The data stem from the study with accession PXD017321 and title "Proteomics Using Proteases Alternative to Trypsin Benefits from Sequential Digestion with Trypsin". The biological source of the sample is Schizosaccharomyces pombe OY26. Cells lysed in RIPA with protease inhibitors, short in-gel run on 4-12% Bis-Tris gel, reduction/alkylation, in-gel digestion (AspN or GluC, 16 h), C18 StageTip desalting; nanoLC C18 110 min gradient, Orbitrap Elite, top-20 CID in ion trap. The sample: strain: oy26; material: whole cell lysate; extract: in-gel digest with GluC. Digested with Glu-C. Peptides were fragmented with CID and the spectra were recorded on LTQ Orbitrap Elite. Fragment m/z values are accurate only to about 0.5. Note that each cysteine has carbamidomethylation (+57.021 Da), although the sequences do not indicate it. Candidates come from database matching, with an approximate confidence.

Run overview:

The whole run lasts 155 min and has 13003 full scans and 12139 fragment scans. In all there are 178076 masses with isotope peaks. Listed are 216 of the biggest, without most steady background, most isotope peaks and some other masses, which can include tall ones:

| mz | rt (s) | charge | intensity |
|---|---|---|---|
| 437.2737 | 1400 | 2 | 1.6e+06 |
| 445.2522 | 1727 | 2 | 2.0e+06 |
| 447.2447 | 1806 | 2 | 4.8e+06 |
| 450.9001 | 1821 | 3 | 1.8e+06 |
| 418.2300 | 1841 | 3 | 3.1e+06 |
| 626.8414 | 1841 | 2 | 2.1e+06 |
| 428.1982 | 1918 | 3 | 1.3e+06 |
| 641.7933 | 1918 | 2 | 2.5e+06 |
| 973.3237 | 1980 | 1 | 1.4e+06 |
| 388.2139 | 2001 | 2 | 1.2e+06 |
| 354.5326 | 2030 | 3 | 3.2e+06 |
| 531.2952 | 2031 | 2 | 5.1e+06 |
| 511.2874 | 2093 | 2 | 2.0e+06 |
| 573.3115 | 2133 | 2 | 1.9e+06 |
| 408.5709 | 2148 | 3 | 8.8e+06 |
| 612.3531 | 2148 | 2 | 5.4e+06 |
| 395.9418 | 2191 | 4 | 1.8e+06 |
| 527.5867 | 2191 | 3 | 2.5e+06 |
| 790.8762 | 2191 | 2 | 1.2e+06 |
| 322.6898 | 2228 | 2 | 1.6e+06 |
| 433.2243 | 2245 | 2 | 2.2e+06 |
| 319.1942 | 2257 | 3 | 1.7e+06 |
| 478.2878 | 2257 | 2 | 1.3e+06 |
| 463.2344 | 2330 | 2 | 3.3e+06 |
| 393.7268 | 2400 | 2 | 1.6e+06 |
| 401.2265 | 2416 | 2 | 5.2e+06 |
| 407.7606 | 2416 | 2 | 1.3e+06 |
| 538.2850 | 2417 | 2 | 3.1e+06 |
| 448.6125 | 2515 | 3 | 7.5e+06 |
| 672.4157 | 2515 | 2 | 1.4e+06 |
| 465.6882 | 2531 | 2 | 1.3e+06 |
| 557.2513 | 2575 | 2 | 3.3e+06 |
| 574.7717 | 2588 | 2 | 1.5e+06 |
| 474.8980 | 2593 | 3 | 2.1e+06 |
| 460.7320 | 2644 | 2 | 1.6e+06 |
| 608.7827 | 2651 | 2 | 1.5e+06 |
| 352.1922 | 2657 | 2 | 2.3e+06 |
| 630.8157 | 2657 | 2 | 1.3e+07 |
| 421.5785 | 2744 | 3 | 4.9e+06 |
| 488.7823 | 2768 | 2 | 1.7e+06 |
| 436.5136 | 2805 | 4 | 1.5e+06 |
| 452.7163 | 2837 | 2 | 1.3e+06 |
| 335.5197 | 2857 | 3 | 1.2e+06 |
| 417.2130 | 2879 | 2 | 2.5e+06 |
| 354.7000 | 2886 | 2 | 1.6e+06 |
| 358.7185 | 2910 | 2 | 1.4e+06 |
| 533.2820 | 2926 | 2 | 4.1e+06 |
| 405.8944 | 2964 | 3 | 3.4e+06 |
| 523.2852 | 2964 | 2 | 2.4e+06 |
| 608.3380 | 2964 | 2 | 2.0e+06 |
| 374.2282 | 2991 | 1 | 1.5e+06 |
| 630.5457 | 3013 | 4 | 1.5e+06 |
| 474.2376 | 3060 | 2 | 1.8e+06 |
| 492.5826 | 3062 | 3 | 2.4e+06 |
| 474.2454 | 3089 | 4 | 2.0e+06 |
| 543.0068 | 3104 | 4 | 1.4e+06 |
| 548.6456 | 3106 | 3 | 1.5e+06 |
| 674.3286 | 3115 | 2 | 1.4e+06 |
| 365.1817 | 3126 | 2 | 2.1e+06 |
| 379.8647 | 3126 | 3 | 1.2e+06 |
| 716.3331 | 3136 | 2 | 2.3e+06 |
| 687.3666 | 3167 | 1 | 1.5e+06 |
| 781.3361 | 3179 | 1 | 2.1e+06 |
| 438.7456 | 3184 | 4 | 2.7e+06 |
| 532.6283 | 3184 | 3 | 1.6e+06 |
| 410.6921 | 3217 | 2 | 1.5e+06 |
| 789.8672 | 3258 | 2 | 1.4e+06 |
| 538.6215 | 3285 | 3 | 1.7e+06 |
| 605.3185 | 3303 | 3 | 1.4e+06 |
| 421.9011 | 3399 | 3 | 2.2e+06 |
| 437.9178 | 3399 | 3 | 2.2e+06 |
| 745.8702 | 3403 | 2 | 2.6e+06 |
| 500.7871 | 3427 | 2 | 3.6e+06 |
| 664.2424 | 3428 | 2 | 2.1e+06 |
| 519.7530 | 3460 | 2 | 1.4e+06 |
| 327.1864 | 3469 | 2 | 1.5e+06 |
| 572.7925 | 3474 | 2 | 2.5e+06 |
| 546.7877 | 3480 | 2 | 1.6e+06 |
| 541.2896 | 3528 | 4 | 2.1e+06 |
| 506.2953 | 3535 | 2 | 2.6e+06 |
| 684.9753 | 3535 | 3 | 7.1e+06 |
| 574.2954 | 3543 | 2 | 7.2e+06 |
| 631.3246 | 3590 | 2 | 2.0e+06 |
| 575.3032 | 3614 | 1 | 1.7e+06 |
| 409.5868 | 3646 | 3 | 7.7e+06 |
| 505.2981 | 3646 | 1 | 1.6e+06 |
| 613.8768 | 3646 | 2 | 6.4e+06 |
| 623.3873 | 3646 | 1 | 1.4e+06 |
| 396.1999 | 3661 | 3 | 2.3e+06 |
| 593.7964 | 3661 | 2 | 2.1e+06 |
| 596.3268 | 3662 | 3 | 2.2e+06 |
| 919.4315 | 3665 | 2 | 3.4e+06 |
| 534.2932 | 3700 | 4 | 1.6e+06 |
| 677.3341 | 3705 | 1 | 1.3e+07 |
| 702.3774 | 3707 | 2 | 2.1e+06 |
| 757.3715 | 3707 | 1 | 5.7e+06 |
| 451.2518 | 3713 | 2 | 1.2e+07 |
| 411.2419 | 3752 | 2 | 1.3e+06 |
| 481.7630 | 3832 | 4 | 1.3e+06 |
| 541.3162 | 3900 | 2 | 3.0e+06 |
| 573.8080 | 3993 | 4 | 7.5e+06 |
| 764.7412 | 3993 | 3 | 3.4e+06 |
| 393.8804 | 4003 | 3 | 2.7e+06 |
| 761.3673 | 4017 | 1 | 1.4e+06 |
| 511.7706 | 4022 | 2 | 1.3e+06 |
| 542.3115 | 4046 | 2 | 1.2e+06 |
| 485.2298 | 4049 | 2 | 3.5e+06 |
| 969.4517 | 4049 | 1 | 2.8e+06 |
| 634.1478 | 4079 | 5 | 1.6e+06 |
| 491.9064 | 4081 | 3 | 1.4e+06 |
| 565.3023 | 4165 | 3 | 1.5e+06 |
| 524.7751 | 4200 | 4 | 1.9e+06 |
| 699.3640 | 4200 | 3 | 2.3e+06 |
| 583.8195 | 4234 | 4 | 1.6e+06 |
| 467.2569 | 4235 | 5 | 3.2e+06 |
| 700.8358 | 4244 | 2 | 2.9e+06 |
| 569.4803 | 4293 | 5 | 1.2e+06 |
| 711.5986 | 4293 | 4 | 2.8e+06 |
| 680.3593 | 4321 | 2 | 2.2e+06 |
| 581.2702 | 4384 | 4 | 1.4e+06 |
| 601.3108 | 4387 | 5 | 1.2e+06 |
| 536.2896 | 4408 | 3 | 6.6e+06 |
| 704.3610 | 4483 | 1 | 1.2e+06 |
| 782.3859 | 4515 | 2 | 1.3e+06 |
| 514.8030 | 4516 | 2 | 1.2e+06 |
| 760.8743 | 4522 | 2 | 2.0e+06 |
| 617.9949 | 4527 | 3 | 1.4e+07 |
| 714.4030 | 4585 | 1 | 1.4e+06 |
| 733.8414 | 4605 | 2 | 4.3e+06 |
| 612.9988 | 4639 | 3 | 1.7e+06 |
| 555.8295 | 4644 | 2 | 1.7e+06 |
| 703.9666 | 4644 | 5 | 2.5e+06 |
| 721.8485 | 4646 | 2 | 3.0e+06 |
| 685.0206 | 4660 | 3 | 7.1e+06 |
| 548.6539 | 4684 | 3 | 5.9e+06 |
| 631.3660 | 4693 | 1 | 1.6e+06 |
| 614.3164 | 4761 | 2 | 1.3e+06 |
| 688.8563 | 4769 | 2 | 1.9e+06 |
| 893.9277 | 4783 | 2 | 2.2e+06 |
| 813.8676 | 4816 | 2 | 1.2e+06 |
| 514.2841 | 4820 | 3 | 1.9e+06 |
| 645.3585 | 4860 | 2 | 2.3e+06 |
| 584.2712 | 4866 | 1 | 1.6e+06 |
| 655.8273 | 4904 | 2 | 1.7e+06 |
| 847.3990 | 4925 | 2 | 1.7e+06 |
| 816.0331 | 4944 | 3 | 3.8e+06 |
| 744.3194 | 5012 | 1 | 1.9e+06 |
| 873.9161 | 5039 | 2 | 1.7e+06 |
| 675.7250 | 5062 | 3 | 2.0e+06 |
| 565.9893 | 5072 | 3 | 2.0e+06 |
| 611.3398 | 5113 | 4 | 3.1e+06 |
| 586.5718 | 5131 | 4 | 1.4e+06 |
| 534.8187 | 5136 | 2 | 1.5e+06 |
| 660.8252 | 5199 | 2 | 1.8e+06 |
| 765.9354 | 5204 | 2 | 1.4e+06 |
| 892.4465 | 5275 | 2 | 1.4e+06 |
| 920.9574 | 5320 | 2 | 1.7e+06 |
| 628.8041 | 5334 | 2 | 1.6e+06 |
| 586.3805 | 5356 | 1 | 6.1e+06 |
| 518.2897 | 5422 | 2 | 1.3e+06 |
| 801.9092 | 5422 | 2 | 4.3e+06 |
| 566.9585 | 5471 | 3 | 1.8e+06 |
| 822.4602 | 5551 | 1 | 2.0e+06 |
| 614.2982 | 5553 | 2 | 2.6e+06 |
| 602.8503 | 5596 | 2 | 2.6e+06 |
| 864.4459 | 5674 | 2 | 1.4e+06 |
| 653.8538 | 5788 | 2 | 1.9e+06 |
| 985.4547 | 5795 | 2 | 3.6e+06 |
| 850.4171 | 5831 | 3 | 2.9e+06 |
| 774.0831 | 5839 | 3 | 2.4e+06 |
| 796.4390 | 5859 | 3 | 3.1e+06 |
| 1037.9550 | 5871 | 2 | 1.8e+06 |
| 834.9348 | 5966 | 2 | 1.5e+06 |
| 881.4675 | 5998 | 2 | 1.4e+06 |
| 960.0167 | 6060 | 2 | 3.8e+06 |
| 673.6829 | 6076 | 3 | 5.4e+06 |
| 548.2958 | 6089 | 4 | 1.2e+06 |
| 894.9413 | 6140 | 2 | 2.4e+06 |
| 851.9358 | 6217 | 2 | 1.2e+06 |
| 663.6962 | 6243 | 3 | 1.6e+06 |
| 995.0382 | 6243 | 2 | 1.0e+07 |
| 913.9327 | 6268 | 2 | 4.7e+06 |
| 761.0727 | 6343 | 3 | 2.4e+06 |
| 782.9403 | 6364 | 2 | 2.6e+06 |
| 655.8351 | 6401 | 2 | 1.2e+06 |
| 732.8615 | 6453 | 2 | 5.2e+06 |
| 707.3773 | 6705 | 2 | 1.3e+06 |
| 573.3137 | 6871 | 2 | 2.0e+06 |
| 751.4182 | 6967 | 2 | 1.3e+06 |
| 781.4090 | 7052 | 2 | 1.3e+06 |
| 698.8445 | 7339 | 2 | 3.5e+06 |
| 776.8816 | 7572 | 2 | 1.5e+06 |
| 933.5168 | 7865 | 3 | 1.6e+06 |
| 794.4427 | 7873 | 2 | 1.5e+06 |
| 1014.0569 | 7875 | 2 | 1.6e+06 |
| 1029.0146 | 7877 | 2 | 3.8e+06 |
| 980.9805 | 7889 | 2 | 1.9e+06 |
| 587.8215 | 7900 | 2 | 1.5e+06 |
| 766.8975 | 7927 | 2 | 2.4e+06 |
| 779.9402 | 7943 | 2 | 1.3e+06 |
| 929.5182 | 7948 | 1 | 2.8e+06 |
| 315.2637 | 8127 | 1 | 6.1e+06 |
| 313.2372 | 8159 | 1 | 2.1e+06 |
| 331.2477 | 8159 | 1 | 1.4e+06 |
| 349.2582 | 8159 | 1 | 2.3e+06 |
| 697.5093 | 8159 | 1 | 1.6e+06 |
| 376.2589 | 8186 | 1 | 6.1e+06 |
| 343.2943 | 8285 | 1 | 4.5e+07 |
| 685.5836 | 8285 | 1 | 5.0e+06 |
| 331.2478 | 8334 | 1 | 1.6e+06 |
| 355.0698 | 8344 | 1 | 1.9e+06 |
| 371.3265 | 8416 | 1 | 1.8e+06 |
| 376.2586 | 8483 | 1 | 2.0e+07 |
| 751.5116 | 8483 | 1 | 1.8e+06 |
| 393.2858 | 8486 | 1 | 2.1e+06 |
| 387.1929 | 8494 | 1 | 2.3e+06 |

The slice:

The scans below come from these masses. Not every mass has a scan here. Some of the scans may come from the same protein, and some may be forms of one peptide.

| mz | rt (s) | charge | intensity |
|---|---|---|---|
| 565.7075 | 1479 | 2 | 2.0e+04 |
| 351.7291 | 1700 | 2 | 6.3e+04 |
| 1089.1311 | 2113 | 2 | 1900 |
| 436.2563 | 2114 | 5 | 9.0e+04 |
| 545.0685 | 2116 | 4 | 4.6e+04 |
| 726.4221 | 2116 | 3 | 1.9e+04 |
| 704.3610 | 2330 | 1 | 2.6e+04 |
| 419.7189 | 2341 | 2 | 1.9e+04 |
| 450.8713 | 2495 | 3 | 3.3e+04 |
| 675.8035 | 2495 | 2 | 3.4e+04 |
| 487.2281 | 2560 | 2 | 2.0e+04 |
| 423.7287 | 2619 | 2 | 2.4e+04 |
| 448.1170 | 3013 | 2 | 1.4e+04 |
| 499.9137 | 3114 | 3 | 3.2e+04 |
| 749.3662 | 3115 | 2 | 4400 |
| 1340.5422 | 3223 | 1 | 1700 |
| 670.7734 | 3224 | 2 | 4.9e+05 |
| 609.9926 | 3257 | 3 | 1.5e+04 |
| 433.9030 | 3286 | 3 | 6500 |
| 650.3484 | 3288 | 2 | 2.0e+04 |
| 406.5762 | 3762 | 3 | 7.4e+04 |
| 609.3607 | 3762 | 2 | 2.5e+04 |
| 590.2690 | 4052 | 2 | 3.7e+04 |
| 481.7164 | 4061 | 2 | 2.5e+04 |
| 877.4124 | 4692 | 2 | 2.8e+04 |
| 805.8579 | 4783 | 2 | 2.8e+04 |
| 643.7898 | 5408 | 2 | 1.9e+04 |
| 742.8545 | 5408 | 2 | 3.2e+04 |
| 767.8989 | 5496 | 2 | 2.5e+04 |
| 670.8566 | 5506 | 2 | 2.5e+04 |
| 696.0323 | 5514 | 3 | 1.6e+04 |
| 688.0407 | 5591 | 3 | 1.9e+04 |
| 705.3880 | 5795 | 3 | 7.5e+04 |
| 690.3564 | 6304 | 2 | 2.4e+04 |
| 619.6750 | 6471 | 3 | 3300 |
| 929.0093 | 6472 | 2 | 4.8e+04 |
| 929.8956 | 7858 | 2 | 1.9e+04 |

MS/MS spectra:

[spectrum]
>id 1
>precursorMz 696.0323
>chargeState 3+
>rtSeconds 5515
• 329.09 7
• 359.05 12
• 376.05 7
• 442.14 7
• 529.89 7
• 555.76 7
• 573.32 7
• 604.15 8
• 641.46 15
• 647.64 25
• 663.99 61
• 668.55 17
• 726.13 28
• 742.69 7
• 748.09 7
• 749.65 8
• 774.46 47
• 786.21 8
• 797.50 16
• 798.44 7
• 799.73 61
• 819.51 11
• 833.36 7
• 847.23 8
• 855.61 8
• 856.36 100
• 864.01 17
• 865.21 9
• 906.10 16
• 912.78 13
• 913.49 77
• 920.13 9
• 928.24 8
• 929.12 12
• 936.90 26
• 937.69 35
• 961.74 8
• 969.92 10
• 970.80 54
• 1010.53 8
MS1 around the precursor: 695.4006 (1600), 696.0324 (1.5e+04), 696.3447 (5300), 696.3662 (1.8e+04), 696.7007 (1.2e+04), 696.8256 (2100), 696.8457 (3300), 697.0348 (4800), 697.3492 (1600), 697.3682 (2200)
Assignments:
376.05	y3+
936.90	y17++
329.09	b3+
442.14	b4+
641.46	b6+
1010.53	b10+
604.15	b12++
668.55	b13++
726.13	b14++
799.73	b15++
856.36	b16++
913.49	b17++
969.92	b18++
359.05	y3-NH3+
529.89	y9-H2O++
Best hit: NVDIKAKGALPVEDFINNE, high, 99%
Source protein: NURS complex subunit pir2 (pir2, O94326)

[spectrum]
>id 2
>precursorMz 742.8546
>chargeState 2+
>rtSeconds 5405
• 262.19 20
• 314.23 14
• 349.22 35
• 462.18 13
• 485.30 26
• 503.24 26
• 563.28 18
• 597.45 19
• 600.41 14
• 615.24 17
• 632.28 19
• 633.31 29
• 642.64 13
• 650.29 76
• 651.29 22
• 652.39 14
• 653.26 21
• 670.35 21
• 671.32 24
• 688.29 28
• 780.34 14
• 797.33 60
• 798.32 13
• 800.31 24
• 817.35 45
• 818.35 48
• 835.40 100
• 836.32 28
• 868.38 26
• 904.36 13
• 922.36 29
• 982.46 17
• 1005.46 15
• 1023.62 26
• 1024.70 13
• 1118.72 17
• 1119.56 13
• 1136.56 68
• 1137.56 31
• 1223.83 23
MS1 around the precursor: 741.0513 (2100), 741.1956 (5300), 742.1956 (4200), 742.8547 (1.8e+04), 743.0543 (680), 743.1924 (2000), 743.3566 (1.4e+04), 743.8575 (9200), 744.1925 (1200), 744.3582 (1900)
Assignments: -
Best hit: unassigned

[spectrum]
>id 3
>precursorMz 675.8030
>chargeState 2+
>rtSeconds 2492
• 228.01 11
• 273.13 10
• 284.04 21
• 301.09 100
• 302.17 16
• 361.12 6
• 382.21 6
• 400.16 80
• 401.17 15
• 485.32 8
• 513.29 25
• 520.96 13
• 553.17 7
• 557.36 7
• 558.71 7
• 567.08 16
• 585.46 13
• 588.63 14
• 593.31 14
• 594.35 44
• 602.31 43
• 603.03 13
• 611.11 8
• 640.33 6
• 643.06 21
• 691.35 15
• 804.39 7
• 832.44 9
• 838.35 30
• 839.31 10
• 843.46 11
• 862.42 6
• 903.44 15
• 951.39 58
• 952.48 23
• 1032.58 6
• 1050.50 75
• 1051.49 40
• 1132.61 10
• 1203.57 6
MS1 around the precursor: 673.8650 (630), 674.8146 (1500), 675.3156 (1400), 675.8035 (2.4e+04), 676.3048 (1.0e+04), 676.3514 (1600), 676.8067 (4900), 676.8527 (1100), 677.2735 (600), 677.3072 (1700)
Assignments:
838.35	y7+
951.39	y8+
1050.50	y9+
594.35	y10++
301.09	b2+
400.16	b3+
513.29	b4+
843.46	b7+
1132.61	b9+
1203.57	b10+
602.31	b10++
1032.58	y9-H2O+
585.46	y10-H2O++
382.21	b3-H2O+
273.13	a2+
485.32	a4+
401.17	b3+ 13C
839.31	y7+ 13C
952.48	y8+ 13C
1051.49	y9+ 13C
Best hit: YHVIKSDCEAE, high, 99%
Source protein: High-affinity glucose transporter ght5 (ght5, P78831)

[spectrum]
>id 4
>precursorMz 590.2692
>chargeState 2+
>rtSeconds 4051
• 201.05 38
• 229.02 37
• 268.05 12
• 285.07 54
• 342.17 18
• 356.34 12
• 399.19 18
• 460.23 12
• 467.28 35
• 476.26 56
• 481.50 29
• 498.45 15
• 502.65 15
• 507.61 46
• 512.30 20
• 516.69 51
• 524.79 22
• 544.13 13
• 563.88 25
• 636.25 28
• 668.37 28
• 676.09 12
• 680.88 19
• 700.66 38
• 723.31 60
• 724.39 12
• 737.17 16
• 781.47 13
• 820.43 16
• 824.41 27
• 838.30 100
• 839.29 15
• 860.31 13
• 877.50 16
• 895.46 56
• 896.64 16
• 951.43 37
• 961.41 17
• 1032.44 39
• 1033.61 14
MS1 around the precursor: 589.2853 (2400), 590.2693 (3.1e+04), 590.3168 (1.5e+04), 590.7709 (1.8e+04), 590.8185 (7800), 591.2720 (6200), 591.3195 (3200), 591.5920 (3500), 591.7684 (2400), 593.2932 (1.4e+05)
Assignments:
476.26	y4+
636.25	y5+
723.31	y6+
838.30	y7+
951.43	y8+
229.02	b2+
342.17	b3+
544.13	b5+
860.31	b7+
961.41	b8+
1032.44	b9+
516.69	b9++
201.05	a2+
724.39	y6+ 13C
839.29	y7+ 13C
1033.61	b9+ 13C
Best hit: DLLDSCRTAE, high, 99%
Source protein: Amidophosphoribosyltransferase (ade4, P41390)

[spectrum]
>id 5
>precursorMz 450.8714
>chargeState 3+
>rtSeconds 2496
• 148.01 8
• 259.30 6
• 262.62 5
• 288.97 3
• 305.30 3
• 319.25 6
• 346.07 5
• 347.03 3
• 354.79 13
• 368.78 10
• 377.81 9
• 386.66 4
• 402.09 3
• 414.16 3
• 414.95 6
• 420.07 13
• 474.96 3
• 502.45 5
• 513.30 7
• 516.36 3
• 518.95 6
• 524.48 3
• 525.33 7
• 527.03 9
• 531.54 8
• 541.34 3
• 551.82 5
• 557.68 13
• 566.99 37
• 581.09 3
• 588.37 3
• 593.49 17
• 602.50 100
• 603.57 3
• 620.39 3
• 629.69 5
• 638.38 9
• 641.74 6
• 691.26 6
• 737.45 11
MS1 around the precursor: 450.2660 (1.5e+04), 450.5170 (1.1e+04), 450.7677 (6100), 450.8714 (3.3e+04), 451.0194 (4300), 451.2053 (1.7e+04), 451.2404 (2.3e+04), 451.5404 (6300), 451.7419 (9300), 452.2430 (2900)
Assignments:
148.01	y1+
420.07	y7++
513.30	b4+
502.45	b8++
566.99	b9++
602.50	b10++
557.68	b9-H2O++
593.49	b10-H2O++
Best hit: YHVIKSDCEAE, high, 98%
Source protein: High-affinity glucose transporter ght5 (ght5, P78831)

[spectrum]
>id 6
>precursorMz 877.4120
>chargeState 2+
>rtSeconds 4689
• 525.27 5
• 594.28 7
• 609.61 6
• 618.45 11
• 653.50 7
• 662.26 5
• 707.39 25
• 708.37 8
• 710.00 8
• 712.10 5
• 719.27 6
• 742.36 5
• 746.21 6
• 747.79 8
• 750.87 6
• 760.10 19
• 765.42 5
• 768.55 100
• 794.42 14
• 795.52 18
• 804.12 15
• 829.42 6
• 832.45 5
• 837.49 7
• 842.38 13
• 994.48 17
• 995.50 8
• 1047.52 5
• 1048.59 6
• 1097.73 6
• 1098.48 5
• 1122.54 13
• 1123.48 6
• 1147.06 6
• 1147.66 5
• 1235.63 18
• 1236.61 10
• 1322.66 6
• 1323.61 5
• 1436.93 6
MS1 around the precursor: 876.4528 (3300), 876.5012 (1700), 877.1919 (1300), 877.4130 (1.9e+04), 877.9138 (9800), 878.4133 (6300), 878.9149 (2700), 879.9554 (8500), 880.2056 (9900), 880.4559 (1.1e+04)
Assignments:
1047.52	y10+
594.28	b4+
707.39	b5+
794.42	b6+
994.48	b8+
1122.54	b9+
1235.63	b10+
618.45	b10++
1322.66	b11+
768.55	b13++
804.12	b14++
742.36	y7-H2O+
710.00	b12-H2O++
837.49	a7+
708.37	b5+ 13C
995.50	b8+ 13C
1123.48	b9+ 13C
1236.61	b10+ 13C
Best hit: RCNYLSAEQLSNVAE, high, 99%
Source protein: SWR1 complex bromodomain subunit bdf1 (bdf1, Q9Y7N0)

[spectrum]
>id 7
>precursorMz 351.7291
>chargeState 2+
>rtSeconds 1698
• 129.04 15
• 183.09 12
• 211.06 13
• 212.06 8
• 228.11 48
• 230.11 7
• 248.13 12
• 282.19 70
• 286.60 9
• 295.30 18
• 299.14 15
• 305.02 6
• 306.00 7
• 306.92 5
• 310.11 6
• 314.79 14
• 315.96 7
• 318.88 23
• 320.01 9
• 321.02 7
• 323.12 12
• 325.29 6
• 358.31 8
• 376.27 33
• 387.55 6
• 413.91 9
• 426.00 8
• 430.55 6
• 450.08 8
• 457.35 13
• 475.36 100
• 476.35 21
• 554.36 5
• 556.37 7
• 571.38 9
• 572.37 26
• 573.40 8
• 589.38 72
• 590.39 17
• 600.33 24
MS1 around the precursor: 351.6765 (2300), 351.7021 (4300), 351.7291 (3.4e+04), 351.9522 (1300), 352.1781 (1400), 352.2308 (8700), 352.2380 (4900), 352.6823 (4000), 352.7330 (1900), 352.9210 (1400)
Assignments: -
Best hit: no peptide assigned

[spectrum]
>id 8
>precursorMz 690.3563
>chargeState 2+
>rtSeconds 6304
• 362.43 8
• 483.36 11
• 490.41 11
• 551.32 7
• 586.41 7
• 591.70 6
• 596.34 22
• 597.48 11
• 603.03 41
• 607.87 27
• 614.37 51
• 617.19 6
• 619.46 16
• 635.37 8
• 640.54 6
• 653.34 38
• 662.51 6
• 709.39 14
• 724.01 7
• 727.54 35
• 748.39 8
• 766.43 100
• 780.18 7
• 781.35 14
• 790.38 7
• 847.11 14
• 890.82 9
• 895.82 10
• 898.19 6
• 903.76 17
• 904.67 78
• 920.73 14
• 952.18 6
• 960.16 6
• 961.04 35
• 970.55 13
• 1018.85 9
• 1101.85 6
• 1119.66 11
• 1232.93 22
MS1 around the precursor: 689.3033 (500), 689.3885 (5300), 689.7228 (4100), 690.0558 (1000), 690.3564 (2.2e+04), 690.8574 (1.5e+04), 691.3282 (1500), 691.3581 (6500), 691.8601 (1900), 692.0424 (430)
Assignments:
362.43	y3+
490.41	y4+
653.34	y5+
766.43	y6+
614.37	b7+
727.54	b8+
890.82	b9+
1018.85	b10+
1119.66	b11+
1232.93	b12+
635.37	y5-H2O+
748.39	y6-H2O+
596.34	b7-H2O+
709.39	b8-H2O+
1101.85	b11-H2O+
586.41	a7+
597.48	b7-H2O+ 13C
Best hit: AISADGVIYQTLE, high, 99%
Source protein: Amidophosphoribosyltransferase (ade4, P41390)

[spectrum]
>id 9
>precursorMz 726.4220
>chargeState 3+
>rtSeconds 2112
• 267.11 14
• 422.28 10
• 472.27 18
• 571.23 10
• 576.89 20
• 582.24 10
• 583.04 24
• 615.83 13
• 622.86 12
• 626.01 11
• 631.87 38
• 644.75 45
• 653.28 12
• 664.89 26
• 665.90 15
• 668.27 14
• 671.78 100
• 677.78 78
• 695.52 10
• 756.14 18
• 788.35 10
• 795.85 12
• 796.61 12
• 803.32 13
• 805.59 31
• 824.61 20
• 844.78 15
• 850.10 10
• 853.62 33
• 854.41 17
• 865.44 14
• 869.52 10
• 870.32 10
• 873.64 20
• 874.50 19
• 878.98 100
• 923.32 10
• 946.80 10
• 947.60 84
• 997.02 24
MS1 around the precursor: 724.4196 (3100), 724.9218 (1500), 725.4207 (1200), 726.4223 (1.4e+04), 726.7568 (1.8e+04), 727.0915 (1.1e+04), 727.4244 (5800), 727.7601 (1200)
Assignments:
472.27	y4+
788.35	y7+
850.10	y16++
878.98	y17++
997.02	y19++
664.89	y19+++
422.28	b4+
582.24	b12++
695.52	b14++
803.32	b16++
853.62	b17++
644.75	b19+++
677.78	b20+++
267.11	b3-H2O+
631.87	b13++ or y18+++
Best hit: GKVHGSLARAGKVKSQTPKVE, fairly high, 90%
Source protein: Small ribosomal subunit protein eS30A (rps3001, P0CT62)

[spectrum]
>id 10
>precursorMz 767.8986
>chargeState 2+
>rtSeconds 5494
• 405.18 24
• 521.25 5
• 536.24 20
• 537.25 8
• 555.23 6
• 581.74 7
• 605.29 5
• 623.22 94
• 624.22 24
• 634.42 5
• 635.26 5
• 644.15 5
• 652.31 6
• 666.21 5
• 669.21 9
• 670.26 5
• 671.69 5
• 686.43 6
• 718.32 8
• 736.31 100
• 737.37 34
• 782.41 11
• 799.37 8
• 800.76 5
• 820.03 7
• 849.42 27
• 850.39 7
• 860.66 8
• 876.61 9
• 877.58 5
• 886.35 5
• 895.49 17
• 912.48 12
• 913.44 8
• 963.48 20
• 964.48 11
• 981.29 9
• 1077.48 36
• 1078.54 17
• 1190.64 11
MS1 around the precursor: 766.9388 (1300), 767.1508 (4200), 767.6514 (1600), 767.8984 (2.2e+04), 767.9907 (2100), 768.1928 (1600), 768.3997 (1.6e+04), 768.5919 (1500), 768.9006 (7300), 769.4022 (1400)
Assignments:
405.18	y3+
536.24	y4+
623.22	y5+
736.31	y6+
849.42	y7+
963.48	y8+
1077.48	y9+
1190.64	y10+
686.43	b7+
799.37	b8+
912.48	b9+
605.29	y5-H2O+
555.23	b6-NH3+
669.21	b7-NH3+
782.41	b8-NH3+
895.49	b9-NH3+
537.25	y4+ 13C
624.22	y5+ 13C
737.37	y6+ 13C
850.39	y7+ 13C
913.44	b9+ 13C
964.48	y8+ 13C
1078.54	y9+ 13C
Best hit: VGSTLNNILSMRTE, high, 99%
Source protein: Cell division control protein 15 (cdc15, Q09822)

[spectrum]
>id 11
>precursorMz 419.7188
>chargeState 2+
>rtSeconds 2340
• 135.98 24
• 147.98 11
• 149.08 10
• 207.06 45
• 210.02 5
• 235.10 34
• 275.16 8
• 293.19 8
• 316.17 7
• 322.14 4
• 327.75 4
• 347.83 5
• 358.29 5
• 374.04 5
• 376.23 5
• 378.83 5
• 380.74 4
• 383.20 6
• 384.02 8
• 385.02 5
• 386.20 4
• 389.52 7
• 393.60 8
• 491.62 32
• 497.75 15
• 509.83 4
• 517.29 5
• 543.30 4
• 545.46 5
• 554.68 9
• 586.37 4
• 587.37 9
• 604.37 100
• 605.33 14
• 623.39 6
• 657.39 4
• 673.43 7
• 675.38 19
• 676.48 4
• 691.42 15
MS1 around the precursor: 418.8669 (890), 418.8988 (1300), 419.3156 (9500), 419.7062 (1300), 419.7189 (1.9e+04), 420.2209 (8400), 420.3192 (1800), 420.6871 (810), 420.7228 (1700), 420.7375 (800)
Assignments:
147.98	y1+
517.29	y4+
604.37	y5+
675.38	y6+
235.10	b2+
322.14	b3+
691.42	b6+
586.37	y5-H2O+
587.37	y5-NH3+
657.39	y6-H2O+
673.43	b6-H2O+
207.06	a2+
605.33	y5+ 13C
676.48	y6+ 13C
Best hit: YASKLQE, high, 99%
Source protein: Cell division control protein 15 (cdc15, Q09822)

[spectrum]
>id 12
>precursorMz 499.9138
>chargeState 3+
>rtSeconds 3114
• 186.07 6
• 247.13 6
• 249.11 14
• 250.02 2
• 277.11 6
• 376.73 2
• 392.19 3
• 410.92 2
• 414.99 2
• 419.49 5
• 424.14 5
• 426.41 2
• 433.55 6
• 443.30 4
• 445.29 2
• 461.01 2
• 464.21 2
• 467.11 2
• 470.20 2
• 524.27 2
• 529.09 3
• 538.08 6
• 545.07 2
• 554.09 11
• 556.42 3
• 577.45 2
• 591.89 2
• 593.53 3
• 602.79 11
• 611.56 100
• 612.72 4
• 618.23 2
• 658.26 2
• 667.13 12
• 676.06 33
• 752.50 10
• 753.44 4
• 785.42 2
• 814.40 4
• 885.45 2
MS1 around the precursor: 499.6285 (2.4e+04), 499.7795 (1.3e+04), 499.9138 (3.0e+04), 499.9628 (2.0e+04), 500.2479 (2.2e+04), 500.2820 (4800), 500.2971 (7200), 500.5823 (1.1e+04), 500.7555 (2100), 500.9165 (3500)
Assignments:
247.13	y2+
577.45	y5+
554.09	y9++
611.56	y10++
277.11	b2+
392.19	b3+
249.11	a2+
602.79	y10-NH3++ or y10-H2O++
667.13	b11-H2O++ or y11-H2O++
676.06	y11++ or b11++
Best hit: FEDICQKTKTVE, fairly high, 90%
Source protein: Transcriptional repressor tup12 (tup12, Q9UUG8)

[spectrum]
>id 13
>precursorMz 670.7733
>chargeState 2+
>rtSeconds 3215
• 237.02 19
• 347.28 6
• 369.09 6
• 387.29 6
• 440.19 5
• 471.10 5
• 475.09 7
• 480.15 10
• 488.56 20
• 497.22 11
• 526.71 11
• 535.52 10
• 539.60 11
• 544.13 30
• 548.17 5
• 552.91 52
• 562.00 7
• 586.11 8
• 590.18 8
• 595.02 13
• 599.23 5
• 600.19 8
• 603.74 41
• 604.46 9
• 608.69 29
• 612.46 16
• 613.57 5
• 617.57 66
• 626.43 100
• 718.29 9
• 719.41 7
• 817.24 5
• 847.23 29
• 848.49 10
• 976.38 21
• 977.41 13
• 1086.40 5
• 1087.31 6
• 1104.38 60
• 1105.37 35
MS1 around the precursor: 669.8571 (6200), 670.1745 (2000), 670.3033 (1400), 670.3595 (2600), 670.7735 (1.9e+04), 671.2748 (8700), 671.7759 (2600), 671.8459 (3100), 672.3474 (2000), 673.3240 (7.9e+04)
Assignments:
237.02	y2+
475.09	b4+
590.18	b5+
718.29	b6+
847.23	b7+
976.38	b8+
488.56	b8++
1104.38	b9+
552.91	b9++
626.43	b10++
347.28	y3-H2O+
1086.40	b9-H2O+
1087.31	b9-NH3+
977.41	b8+ 13C
1105.37	b9+ 13C
Best hit: SSYHDQEEQFA, high, 99%
Source protein: High-affinity glucose transporter ght5 (ght5, P78831)

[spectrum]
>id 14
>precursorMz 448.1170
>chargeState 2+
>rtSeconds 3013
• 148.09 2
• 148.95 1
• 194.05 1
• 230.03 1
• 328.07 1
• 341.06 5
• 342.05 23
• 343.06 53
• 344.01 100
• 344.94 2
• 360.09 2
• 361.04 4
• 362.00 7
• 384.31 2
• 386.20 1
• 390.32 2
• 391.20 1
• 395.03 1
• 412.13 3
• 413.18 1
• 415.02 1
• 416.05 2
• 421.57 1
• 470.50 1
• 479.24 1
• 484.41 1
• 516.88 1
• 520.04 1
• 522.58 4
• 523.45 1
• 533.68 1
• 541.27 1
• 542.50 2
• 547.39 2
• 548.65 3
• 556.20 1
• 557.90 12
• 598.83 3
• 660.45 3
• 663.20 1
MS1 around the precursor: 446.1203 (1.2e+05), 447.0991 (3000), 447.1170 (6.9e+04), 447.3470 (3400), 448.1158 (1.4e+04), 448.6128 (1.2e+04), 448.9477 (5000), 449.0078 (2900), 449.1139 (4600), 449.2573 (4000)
Assignments: -
Best hit: not identified

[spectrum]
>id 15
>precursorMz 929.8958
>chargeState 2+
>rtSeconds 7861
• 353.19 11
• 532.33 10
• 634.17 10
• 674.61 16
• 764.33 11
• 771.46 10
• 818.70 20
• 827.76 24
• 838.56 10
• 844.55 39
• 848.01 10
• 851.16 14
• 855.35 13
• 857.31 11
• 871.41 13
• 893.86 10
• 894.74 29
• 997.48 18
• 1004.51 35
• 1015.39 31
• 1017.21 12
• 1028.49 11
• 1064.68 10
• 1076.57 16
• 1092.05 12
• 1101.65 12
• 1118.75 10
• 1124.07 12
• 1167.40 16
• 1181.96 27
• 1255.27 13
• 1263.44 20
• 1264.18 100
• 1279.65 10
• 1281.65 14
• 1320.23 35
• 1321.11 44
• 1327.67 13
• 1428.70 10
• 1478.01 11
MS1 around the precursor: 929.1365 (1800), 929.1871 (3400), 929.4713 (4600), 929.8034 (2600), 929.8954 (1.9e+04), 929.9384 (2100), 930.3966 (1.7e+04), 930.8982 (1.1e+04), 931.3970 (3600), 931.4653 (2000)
Assignments:
844.55	y9+
1004.51	y10+
1167.40	y11+
1327.67	y12+
532.33	b5+
855.35	b7+
1015.39	b8+
997.48	b8-H2O+
1428.70	y13+ or b13+
Best hit: [Acetyl]-SSTLTCYCPGDGSLLGE, fairly high, 90%
Source protein: Putative aldehyde dehydrogenase-like protein C21C3 (SPBC21C3.15c, Q9P7K9)

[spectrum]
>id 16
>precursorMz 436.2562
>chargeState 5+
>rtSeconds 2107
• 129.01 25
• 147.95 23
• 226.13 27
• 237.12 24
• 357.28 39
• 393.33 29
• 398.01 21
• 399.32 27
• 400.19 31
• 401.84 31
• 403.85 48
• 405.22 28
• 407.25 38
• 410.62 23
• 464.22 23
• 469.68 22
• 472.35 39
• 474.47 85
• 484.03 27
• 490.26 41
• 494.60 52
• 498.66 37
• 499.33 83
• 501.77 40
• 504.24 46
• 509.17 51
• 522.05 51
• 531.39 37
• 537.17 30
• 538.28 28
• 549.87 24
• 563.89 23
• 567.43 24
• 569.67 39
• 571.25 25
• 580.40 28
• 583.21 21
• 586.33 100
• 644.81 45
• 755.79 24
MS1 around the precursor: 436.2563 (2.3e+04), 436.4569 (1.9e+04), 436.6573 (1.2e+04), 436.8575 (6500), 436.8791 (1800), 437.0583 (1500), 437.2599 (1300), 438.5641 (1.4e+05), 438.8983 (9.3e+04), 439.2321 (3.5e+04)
Assignments:
147.95	y1+
472.35	y4+
586.33	y17+++
464.22	b14+++
569.67	b17+++
405.22	b4-NH3+
Best hit: GKVHGSLARAGKVKSQTPKVE, fairly high, 90%
Source protein: Small ribosomal subunit protein eS30A (rps3001, P0CT62)

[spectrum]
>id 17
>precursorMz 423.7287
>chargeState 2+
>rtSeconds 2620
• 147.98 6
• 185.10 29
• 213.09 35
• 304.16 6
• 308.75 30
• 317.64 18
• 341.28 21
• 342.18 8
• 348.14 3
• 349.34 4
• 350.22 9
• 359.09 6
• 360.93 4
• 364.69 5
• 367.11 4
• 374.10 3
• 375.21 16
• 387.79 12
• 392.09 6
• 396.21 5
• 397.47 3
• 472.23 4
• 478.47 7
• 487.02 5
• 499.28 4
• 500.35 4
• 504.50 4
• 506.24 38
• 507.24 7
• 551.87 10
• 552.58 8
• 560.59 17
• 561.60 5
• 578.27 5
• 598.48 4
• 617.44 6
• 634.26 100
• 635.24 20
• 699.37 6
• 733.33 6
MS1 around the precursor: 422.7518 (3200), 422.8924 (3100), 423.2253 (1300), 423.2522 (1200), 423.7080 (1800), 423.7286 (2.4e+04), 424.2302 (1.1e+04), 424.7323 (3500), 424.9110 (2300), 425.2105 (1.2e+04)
Assignments:
147.98	y1+
304.16	y2+
375.21	y3+
506.24	y4+
634.26	y5+
317.64	y5++
733.33	y6+
367.11	y6++
213.09	b2+
341.28	b3+
472.23	b4+
699.37	b6+
350.22	b6++
308.75	y5-H2O++
185.10	a2+
507.24	y4+ 13C
635.24	y5+ 13C
Best hit: IVQMARE, high, 99%
Source protein: Amidophosphoribosyltransferase (ade4, P41390)

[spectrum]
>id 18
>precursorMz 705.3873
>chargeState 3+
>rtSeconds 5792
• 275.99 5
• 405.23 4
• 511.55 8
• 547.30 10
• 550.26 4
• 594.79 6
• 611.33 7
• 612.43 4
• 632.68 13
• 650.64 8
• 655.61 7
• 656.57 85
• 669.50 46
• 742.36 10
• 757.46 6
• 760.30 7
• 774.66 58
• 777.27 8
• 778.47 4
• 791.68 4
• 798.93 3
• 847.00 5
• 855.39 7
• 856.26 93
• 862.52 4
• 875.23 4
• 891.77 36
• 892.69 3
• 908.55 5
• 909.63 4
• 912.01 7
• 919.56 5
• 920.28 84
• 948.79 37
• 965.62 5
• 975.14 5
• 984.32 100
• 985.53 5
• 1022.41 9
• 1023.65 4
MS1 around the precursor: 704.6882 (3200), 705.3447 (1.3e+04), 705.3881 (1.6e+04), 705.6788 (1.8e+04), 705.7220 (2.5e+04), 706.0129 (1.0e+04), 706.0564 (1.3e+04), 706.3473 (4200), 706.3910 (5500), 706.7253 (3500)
Assignments:
275.99	y2+
405.23	y3+
1022.41	y9+
611.33	b6+
908.55	b9+
632.68	b13++
742.36	b15++
798.93	b16++
855.39	b17++
920.28	b18++
984.32	b19++
656.57	b19+++
594.79	y11-H2O++
777.27	b8-H2O+
975.14	b19-H2O++
547.30	y10++ or b11++
Best hit: VQAKIAPSLLAGDFANLEKE, high, 99%
Source protein: Ribulose-phosphate 3-epimerase (SPAC31G5.05c, O14105)

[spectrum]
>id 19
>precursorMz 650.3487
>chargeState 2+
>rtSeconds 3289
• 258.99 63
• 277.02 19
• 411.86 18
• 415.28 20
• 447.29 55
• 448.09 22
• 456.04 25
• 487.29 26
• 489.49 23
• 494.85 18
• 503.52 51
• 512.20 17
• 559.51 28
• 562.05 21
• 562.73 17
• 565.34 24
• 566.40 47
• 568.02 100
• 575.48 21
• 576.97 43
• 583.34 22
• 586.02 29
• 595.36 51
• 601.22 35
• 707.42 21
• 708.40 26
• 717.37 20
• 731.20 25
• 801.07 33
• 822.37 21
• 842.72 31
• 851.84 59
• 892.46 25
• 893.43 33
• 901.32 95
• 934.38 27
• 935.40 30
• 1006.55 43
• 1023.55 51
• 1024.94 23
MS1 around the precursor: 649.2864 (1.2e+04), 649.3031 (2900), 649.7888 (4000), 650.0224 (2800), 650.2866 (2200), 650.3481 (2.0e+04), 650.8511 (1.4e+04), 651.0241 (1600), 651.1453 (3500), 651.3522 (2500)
Assignments:
277.02	y2+
575.48	y5+
717.37	y7+
583.34	b5+
1023.55	b10+
576.97	b11++
565.34	b5-H2O+
566.40	b5-NH3+
707.42	b7-H2O+
708.40	b7-NH3+
822.37	b8-NH3+
892.46	b9-H2O+
Best hit: QQKVVAANAIEE, high, 99%
Source protein: Cell division control protein 15 (cdc15, Q09822)

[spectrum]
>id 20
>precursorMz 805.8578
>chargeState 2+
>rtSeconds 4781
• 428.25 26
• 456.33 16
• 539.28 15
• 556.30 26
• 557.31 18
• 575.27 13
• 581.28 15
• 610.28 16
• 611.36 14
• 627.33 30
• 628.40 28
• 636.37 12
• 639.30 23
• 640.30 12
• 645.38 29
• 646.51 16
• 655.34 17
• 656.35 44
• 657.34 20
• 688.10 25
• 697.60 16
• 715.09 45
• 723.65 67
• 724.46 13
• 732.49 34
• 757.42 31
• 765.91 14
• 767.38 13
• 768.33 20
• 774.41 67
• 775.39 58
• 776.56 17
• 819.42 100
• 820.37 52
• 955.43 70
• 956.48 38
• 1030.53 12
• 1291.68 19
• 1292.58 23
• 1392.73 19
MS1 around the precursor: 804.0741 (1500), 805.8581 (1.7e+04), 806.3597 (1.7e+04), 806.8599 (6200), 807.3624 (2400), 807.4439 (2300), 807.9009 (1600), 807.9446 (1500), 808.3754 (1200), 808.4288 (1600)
Assignments: -
Best hit: no peptide assigned

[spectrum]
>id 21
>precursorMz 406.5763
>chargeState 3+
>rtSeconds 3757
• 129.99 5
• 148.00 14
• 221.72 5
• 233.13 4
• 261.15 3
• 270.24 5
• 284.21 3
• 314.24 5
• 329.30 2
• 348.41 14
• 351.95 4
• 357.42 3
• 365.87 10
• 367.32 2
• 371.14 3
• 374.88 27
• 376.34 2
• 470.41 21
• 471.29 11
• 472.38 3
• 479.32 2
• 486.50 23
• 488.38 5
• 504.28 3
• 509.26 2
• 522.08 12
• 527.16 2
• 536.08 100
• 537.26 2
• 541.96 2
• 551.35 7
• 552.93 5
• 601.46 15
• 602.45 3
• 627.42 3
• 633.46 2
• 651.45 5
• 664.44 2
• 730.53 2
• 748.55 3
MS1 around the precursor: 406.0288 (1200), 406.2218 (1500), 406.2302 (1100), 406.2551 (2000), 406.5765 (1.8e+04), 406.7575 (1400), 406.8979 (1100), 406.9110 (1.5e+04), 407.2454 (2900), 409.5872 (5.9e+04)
Assignments:
148.00	y1+
488.38	y4+
651.45	y5+
748.55	y6+
374.88	y6++
552.93	y9++
470.41	b4+
284.21	b5++
730.53	b6+
486.50	b8++
536.08	b9++
365.87	b6++ or y6-H2O++
Best hit: IKEVPYKIVE, fairly high, 90%
Source protein: Iron-sulfur cluster biogenesis chaperone, mitochondrial (ssc1, P22774)

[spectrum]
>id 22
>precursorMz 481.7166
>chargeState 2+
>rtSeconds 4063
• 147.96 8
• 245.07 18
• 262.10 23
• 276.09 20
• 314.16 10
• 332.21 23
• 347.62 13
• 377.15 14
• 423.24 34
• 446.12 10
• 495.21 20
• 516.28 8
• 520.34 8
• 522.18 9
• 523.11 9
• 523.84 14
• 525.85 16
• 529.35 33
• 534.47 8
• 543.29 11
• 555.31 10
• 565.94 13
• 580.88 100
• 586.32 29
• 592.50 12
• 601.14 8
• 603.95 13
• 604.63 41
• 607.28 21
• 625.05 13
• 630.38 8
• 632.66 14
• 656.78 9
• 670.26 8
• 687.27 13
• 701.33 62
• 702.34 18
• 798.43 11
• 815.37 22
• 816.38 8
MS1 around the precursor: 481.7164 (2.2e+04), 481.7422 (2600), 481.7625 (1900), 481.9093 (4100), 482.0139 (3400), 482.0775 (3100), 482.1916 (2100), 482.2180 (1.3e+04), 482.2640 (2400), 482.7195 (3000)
Assignments:
147.96	y1+
276.09	y2+
423.24	y3+
586.32	y4+
701.33	y5+
262.10	b2+
377.15	b3+
687.27	b5+
245.07	b2-NH3+
522.18	b4-H2O+
670.26	b5-NH3+
798.43	b6-NH3+ or y6-NH3+
815.37	y6+ or b6+
702.34	y5+ 13C
Best hit: FNDYFKE, high, 99%
Source protein: Cell division control protein 15 (cdc15, Q09822)

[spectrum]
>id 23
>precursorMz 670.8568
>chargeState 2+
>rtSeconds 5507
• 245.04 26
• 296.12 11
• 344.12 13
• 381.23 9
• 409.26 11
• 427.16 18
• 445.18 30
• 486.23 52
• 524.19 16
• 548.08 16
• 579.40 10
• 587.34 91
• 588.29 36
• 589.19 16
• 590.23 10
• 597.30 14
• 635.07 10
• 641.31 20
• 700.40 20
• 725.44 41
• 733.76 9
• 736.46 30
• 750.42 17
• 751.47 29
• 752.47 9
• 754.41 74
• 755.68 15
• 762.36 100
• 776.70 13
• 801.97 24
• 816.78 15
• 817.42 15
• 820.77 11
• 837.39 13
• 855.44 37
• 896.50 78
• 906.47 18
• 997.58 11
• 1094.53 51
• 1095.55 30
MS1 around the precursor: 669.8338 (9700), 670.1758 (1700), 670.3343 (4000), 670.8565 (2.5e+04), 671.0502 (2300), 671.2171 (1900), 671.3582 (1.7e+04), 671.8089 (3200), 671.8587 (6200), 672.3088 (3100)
Assignments:
486.23	y4+
587.34	y5+
700.40	y6+
896.50	y8+
997.58	y9+
344.12	b4+
445.18	b5+
641.31	b7+
754.41	b8+
855.44	b9+
427.16	b5-H2O+
524.19	b6-H2O+
736.46	b8-H2O+
837.39	b9-H2O+
245.04	a3+
588.29	y5+ 13C
Best hit: SGQATPVLTPQLE, fairly high, 90%
Source protein: Putative alpha,alpha-trehalose-phosphate synthase [UDP-forming] 100 kDa subunit (SPAC22F8.05, Q9UUI7)

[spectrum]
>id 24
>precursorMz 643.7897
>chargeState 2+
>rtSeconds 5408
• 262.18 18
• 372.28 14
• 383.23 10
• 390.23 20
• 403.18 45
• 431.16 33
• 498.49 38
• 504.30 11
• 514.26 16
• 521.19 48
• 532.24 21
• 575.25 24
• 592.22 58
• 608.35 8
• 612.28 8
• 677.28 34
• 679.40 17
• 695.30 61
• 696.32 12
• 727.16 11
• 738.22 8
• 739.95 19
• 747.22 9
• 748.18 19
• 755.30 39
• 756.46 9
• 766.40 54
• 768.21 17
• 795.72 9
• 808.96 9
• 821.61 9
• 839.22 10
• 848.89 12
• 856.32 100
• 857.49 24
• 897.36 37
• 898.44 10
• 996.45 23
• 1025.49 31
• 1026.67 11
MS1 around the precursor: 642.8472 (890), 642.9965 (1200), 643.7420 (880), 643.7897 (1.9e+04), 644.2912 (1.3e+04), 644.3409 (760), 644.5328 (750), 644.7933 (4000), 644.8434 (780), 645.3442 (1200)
Assignments:
262.18	y2+
390.23	y3+
521.19	y4+
592.22	y5+
755.30	y6+
856.32	y7+
431.16	b4+
532.24	b5+
695.30	b6+
766.40	b7+
897.36	b8+
1025.49	b9+
738.22	y6-NH3+
514.26	b5-H2O+
677.28	b6-H2O+
403.18	a4+
696.32	b6+ 13C
756.46	y6+ 13C
857.49	y7+ 13C
898.44	b8+ 13C
1026.67	b9+ 13C
Best hit: YGPITYAMQNE, high, 99%
Source protein: SWR1 complex bromodomain subunit bdf1 (bdf1, Q9Y7N0)

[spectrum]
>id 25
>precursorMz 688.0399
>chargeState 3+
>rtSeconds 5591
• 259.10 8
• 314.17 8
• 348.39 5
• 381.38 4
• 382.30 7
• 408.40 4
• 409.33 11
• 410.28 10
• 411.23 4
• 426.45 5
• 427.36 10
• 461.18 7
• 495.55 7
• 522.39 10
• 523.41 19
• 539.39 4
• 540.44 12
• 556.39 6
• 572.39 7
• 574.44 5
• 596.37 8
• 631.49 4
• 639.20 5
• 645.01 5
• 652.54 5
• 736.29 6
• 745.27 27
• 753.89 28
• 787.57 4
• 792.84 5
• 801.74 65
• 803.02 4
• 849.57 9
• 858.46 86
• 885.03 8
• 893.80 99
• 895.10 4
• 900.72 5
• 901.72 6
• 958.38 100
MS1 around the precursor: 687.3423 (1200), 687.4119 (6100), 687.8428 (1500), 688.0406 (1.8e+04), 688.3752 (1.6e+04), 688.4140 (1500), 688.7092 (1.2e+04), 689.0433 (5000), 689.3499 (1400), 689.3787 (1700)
Assignments:
461.18	y4+
409.33	b7++
523.41	b9++
645.01	b11++
745.27	b13++
801.74	b14++
858.46	b15++
893.80	b16++
596.37	b16+++
958.38	b17++
259.10	y2-H2O+
556.39	y5-H2O+
Best hit: VKLFNKSDIDQSIILAEE, high, 99%
Source protein: Putative aldehyde dehydrogenase-like protein C21C3 (SPBC21C3.15c, Q9P7K9)

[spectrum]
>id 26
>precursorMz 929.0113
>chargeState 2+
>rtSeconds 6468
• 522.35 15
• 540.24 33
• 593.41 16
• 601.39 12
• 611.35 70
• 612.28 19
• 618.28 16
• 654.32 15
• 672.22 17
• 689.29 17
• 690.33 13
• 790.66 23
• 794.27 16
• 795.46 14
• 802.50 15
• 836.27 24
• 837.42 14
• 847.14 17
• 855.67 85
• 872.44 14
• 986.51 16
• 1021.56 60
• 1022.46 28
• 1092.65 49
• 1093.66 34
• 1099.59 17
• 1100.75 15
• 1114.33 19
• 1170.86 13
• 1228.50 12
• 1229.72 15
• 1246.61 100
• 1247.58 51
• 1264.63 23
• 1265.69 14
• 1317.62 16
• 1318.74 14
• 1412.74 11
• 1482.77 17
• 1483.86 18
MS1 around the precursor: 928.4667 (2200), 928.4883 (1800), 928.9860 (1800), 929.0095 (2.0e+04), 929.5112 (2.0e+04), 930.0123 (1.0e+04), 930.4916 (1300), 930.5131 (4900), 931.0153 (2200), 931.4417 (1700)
Assignments:
836.27	y8+
1246.61	y12+
1317.62	y13+
540.24	b5+
611.35	b6+
795.46	b8+
1021.56	b10+
1092.65	b11+
1264.63	b13+
1482.77	b15+
855.67	b17++
1412.74	y14-H2O+
522.35	b5-H2O+
593.41	b6-H2O+ or y5+
612.28	b6+ 13C
837.42	y8+ 13C
1022.46	b10+ 13C
1093.66	b11+ 13C
1247.58	y12+ 13C
1265.69	b13+ 13C
1318.74	y13+ 13C
1483.86	b15+ 13C
Best hit: VQAKIAPSLLAGDFANLE, fairly high, 90%
Source protein: Ribulose-phosphate 3-epimerase (SPAC31G5.05c, O14105)

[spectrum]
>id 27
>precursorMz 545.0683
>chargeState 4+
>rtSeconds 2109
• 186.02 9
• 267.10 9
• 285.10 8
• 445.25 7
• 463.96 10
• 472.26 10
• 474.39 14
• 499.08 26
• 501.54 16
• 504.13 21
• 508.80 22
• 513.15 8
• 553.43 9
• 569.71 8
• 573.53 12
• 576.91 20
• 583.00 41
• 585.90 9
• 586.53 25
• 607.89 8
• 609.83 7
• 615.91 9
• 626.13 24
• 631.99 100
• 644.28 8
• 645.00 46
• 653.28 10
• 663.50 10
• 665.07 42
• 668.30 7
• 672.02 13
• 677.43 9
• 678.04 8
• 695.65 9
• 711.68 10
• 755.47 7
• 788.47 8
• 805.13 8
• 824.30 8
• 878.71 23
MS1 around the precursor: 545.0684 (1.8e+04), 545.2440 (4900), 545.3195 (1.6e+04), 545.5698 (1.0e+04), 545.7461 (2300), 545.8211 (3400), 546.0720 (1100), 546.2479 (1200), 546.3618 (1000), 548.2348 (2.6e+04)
Same neutral mass as scan 9, at another charge and at about the same time. The peaks in common include that scan's b14++, y4+, y7+, y17++ and y19+++.
Assignments:
472.26	y4+
788.47	y7+
878.71	y17++
665.07	y19+++
186.02	b2+
285.10	b3+
695.65	b14++
267.10	b3-H2O+
Best hit: GKVHGSLARAGKVKSQTPKVE, fairly high, 90%
Source protein: Small ribosomal subunit protein eS30A (rps3001, P0CT62)

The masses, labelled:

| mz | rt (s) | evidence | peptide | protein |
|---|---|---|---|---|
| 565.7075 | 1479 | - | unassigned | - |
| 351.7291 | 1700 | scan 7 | unassigned | - |
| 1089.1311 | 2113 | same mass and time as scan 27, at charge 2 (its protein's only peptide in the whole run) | GKVHGSLARAGKVKSQTPKVE | rps3001 (rests on one peptide) |
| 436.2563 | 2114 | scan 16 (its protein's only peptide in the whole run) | GKVHGSLARAGKVKSQTPKVE | rps3001 (rests on one peptide) |
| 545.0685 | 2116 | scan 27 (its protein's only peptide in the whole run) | GKVHGSLARAGKVKSQTPKVE | rps3001 (rests on one peptide) |
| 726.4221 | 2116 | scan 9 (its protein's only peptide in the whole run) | GKVHGSLARAGKVKSQTPKVE | rps3001 (rests on one peptide) |
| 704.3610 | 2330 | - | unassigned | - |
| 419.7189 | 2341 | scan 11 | YASKLQE | cdc15 |
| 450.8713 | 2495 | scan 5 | YHVIKSDCEAE | ght5 |
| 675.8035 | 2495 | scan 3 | YHVIKSDCEAE | ght5 |
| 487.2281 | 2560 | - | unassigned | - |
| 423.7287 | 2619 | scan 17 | IVQMARE | ade4 |
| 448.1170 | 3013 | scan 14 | unassigned | - |
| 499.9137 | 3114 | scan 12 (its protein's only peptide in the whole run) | FEDICQKTKTVE | tup12 (rests on one peptide) |
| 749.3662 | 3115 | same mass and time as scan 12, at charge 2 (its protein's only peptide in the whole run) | FEDICQKTKTVE | tup12 (rests on one peptide) |
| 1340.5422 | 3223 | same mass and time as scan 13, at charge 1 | SSYHDQEEQFA | ght5 |
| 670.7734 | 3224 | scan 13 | SSYHDQEEQFA | ght5 |
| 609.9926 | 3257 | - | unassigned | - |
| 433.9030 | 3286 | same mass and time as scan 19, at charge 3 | QQKVVAANAIEE | cdc15 |
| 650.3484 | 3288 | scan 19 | QQKVVAANAIEE | cdc15 |
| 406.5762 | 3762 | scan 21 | IKEVPYKIVE | ssc1 |
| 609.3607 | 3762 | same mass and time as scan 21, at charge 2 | IKEVPYKIVE | ssc1 |
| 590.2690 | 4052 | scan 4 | DLLDSCRTAE | ade4 |
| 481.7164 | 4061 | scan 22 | FNDYFKE | cdc15 |
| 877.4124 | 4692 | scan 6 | RCNYLSAEQLSNVAE | bdf1 |
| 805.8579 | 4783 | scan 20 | unassigned | - |
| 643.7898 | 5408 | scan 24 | YGPITYAMQNE | bdf1 |
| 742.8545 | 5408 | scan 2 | unassigned | - |
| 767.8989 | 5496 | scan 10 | VGSTLNNILSMRTE | cdc15 |
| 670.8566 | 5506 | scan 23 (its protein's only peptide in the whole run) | SGQATPVLTPQLE | SPAC22F8.05 (rests on one peptide) |
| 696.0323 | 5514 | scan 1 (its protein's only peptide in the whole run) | NVDIKAKGALPVEDFINNE | pir2 (rests on one peptide) |
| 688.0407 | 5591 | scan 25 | VKLFNKSDIDQSIILAEE | SPBC21C3.15c |
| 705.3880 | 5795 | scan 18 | VQAKIAPSLLAGDFANLEKE | SPAC31G5.05c |
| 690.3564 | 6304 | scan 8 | AISADGVIYQTLE | ade4 |
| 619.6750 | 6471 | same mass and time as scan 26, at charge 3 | VQAKIAPSLLAGDFANLE | SPAC31G5.05c |
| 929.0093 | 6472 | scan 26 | VQAKIAPSLLAGDFANLE | SPAC31G5.05c |
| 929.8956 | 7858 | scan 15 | [Acetyl]-SSTLTCYCPGDGSLLGE | SPBC21C3.15c |

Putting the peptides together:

- Scans 3, 5 and 13: 2 peptides of High-affinity glucose transporter ght5 (ght5, P78831). These scans cover residues 236-246 and 536-546 of its 546 residues.
- Scans 4, 8 and 17: 3 peptides of Amidophosphoribosyltransferase (ade4, P41390). These scans cover residues 395-401 and 445-467 of its 533 residues.
- Scans 6 and 24: 2 peptides of SWR1 complex bromodomain subunit bdf1 (bdf1, Q9Y7N0). These scans cover residues 437-447 and 451-465 of its 578 residues.
- Scans 10, 11, 19 and 22: 4 peptides of Cell division control protein 15 (cdc15, Q09822). These scans cover residues 65-71, 82-95, 127-138 and 293-299 of its 927 residues.
- Scans 15 and 25: 2 peptides of Putative aldehyde dehydrogenase-like protein C21C3 (SPBC21C3.15c, Q9P7K9). These scans cover residues 2-36 of its 522 residues.
- Scans 18 and 26: 2 peptides of Ribulose-phosphate 3-epimerase (SPAC31G5.05c, O14105). These scans cover residues 2-21 of its 228 residues.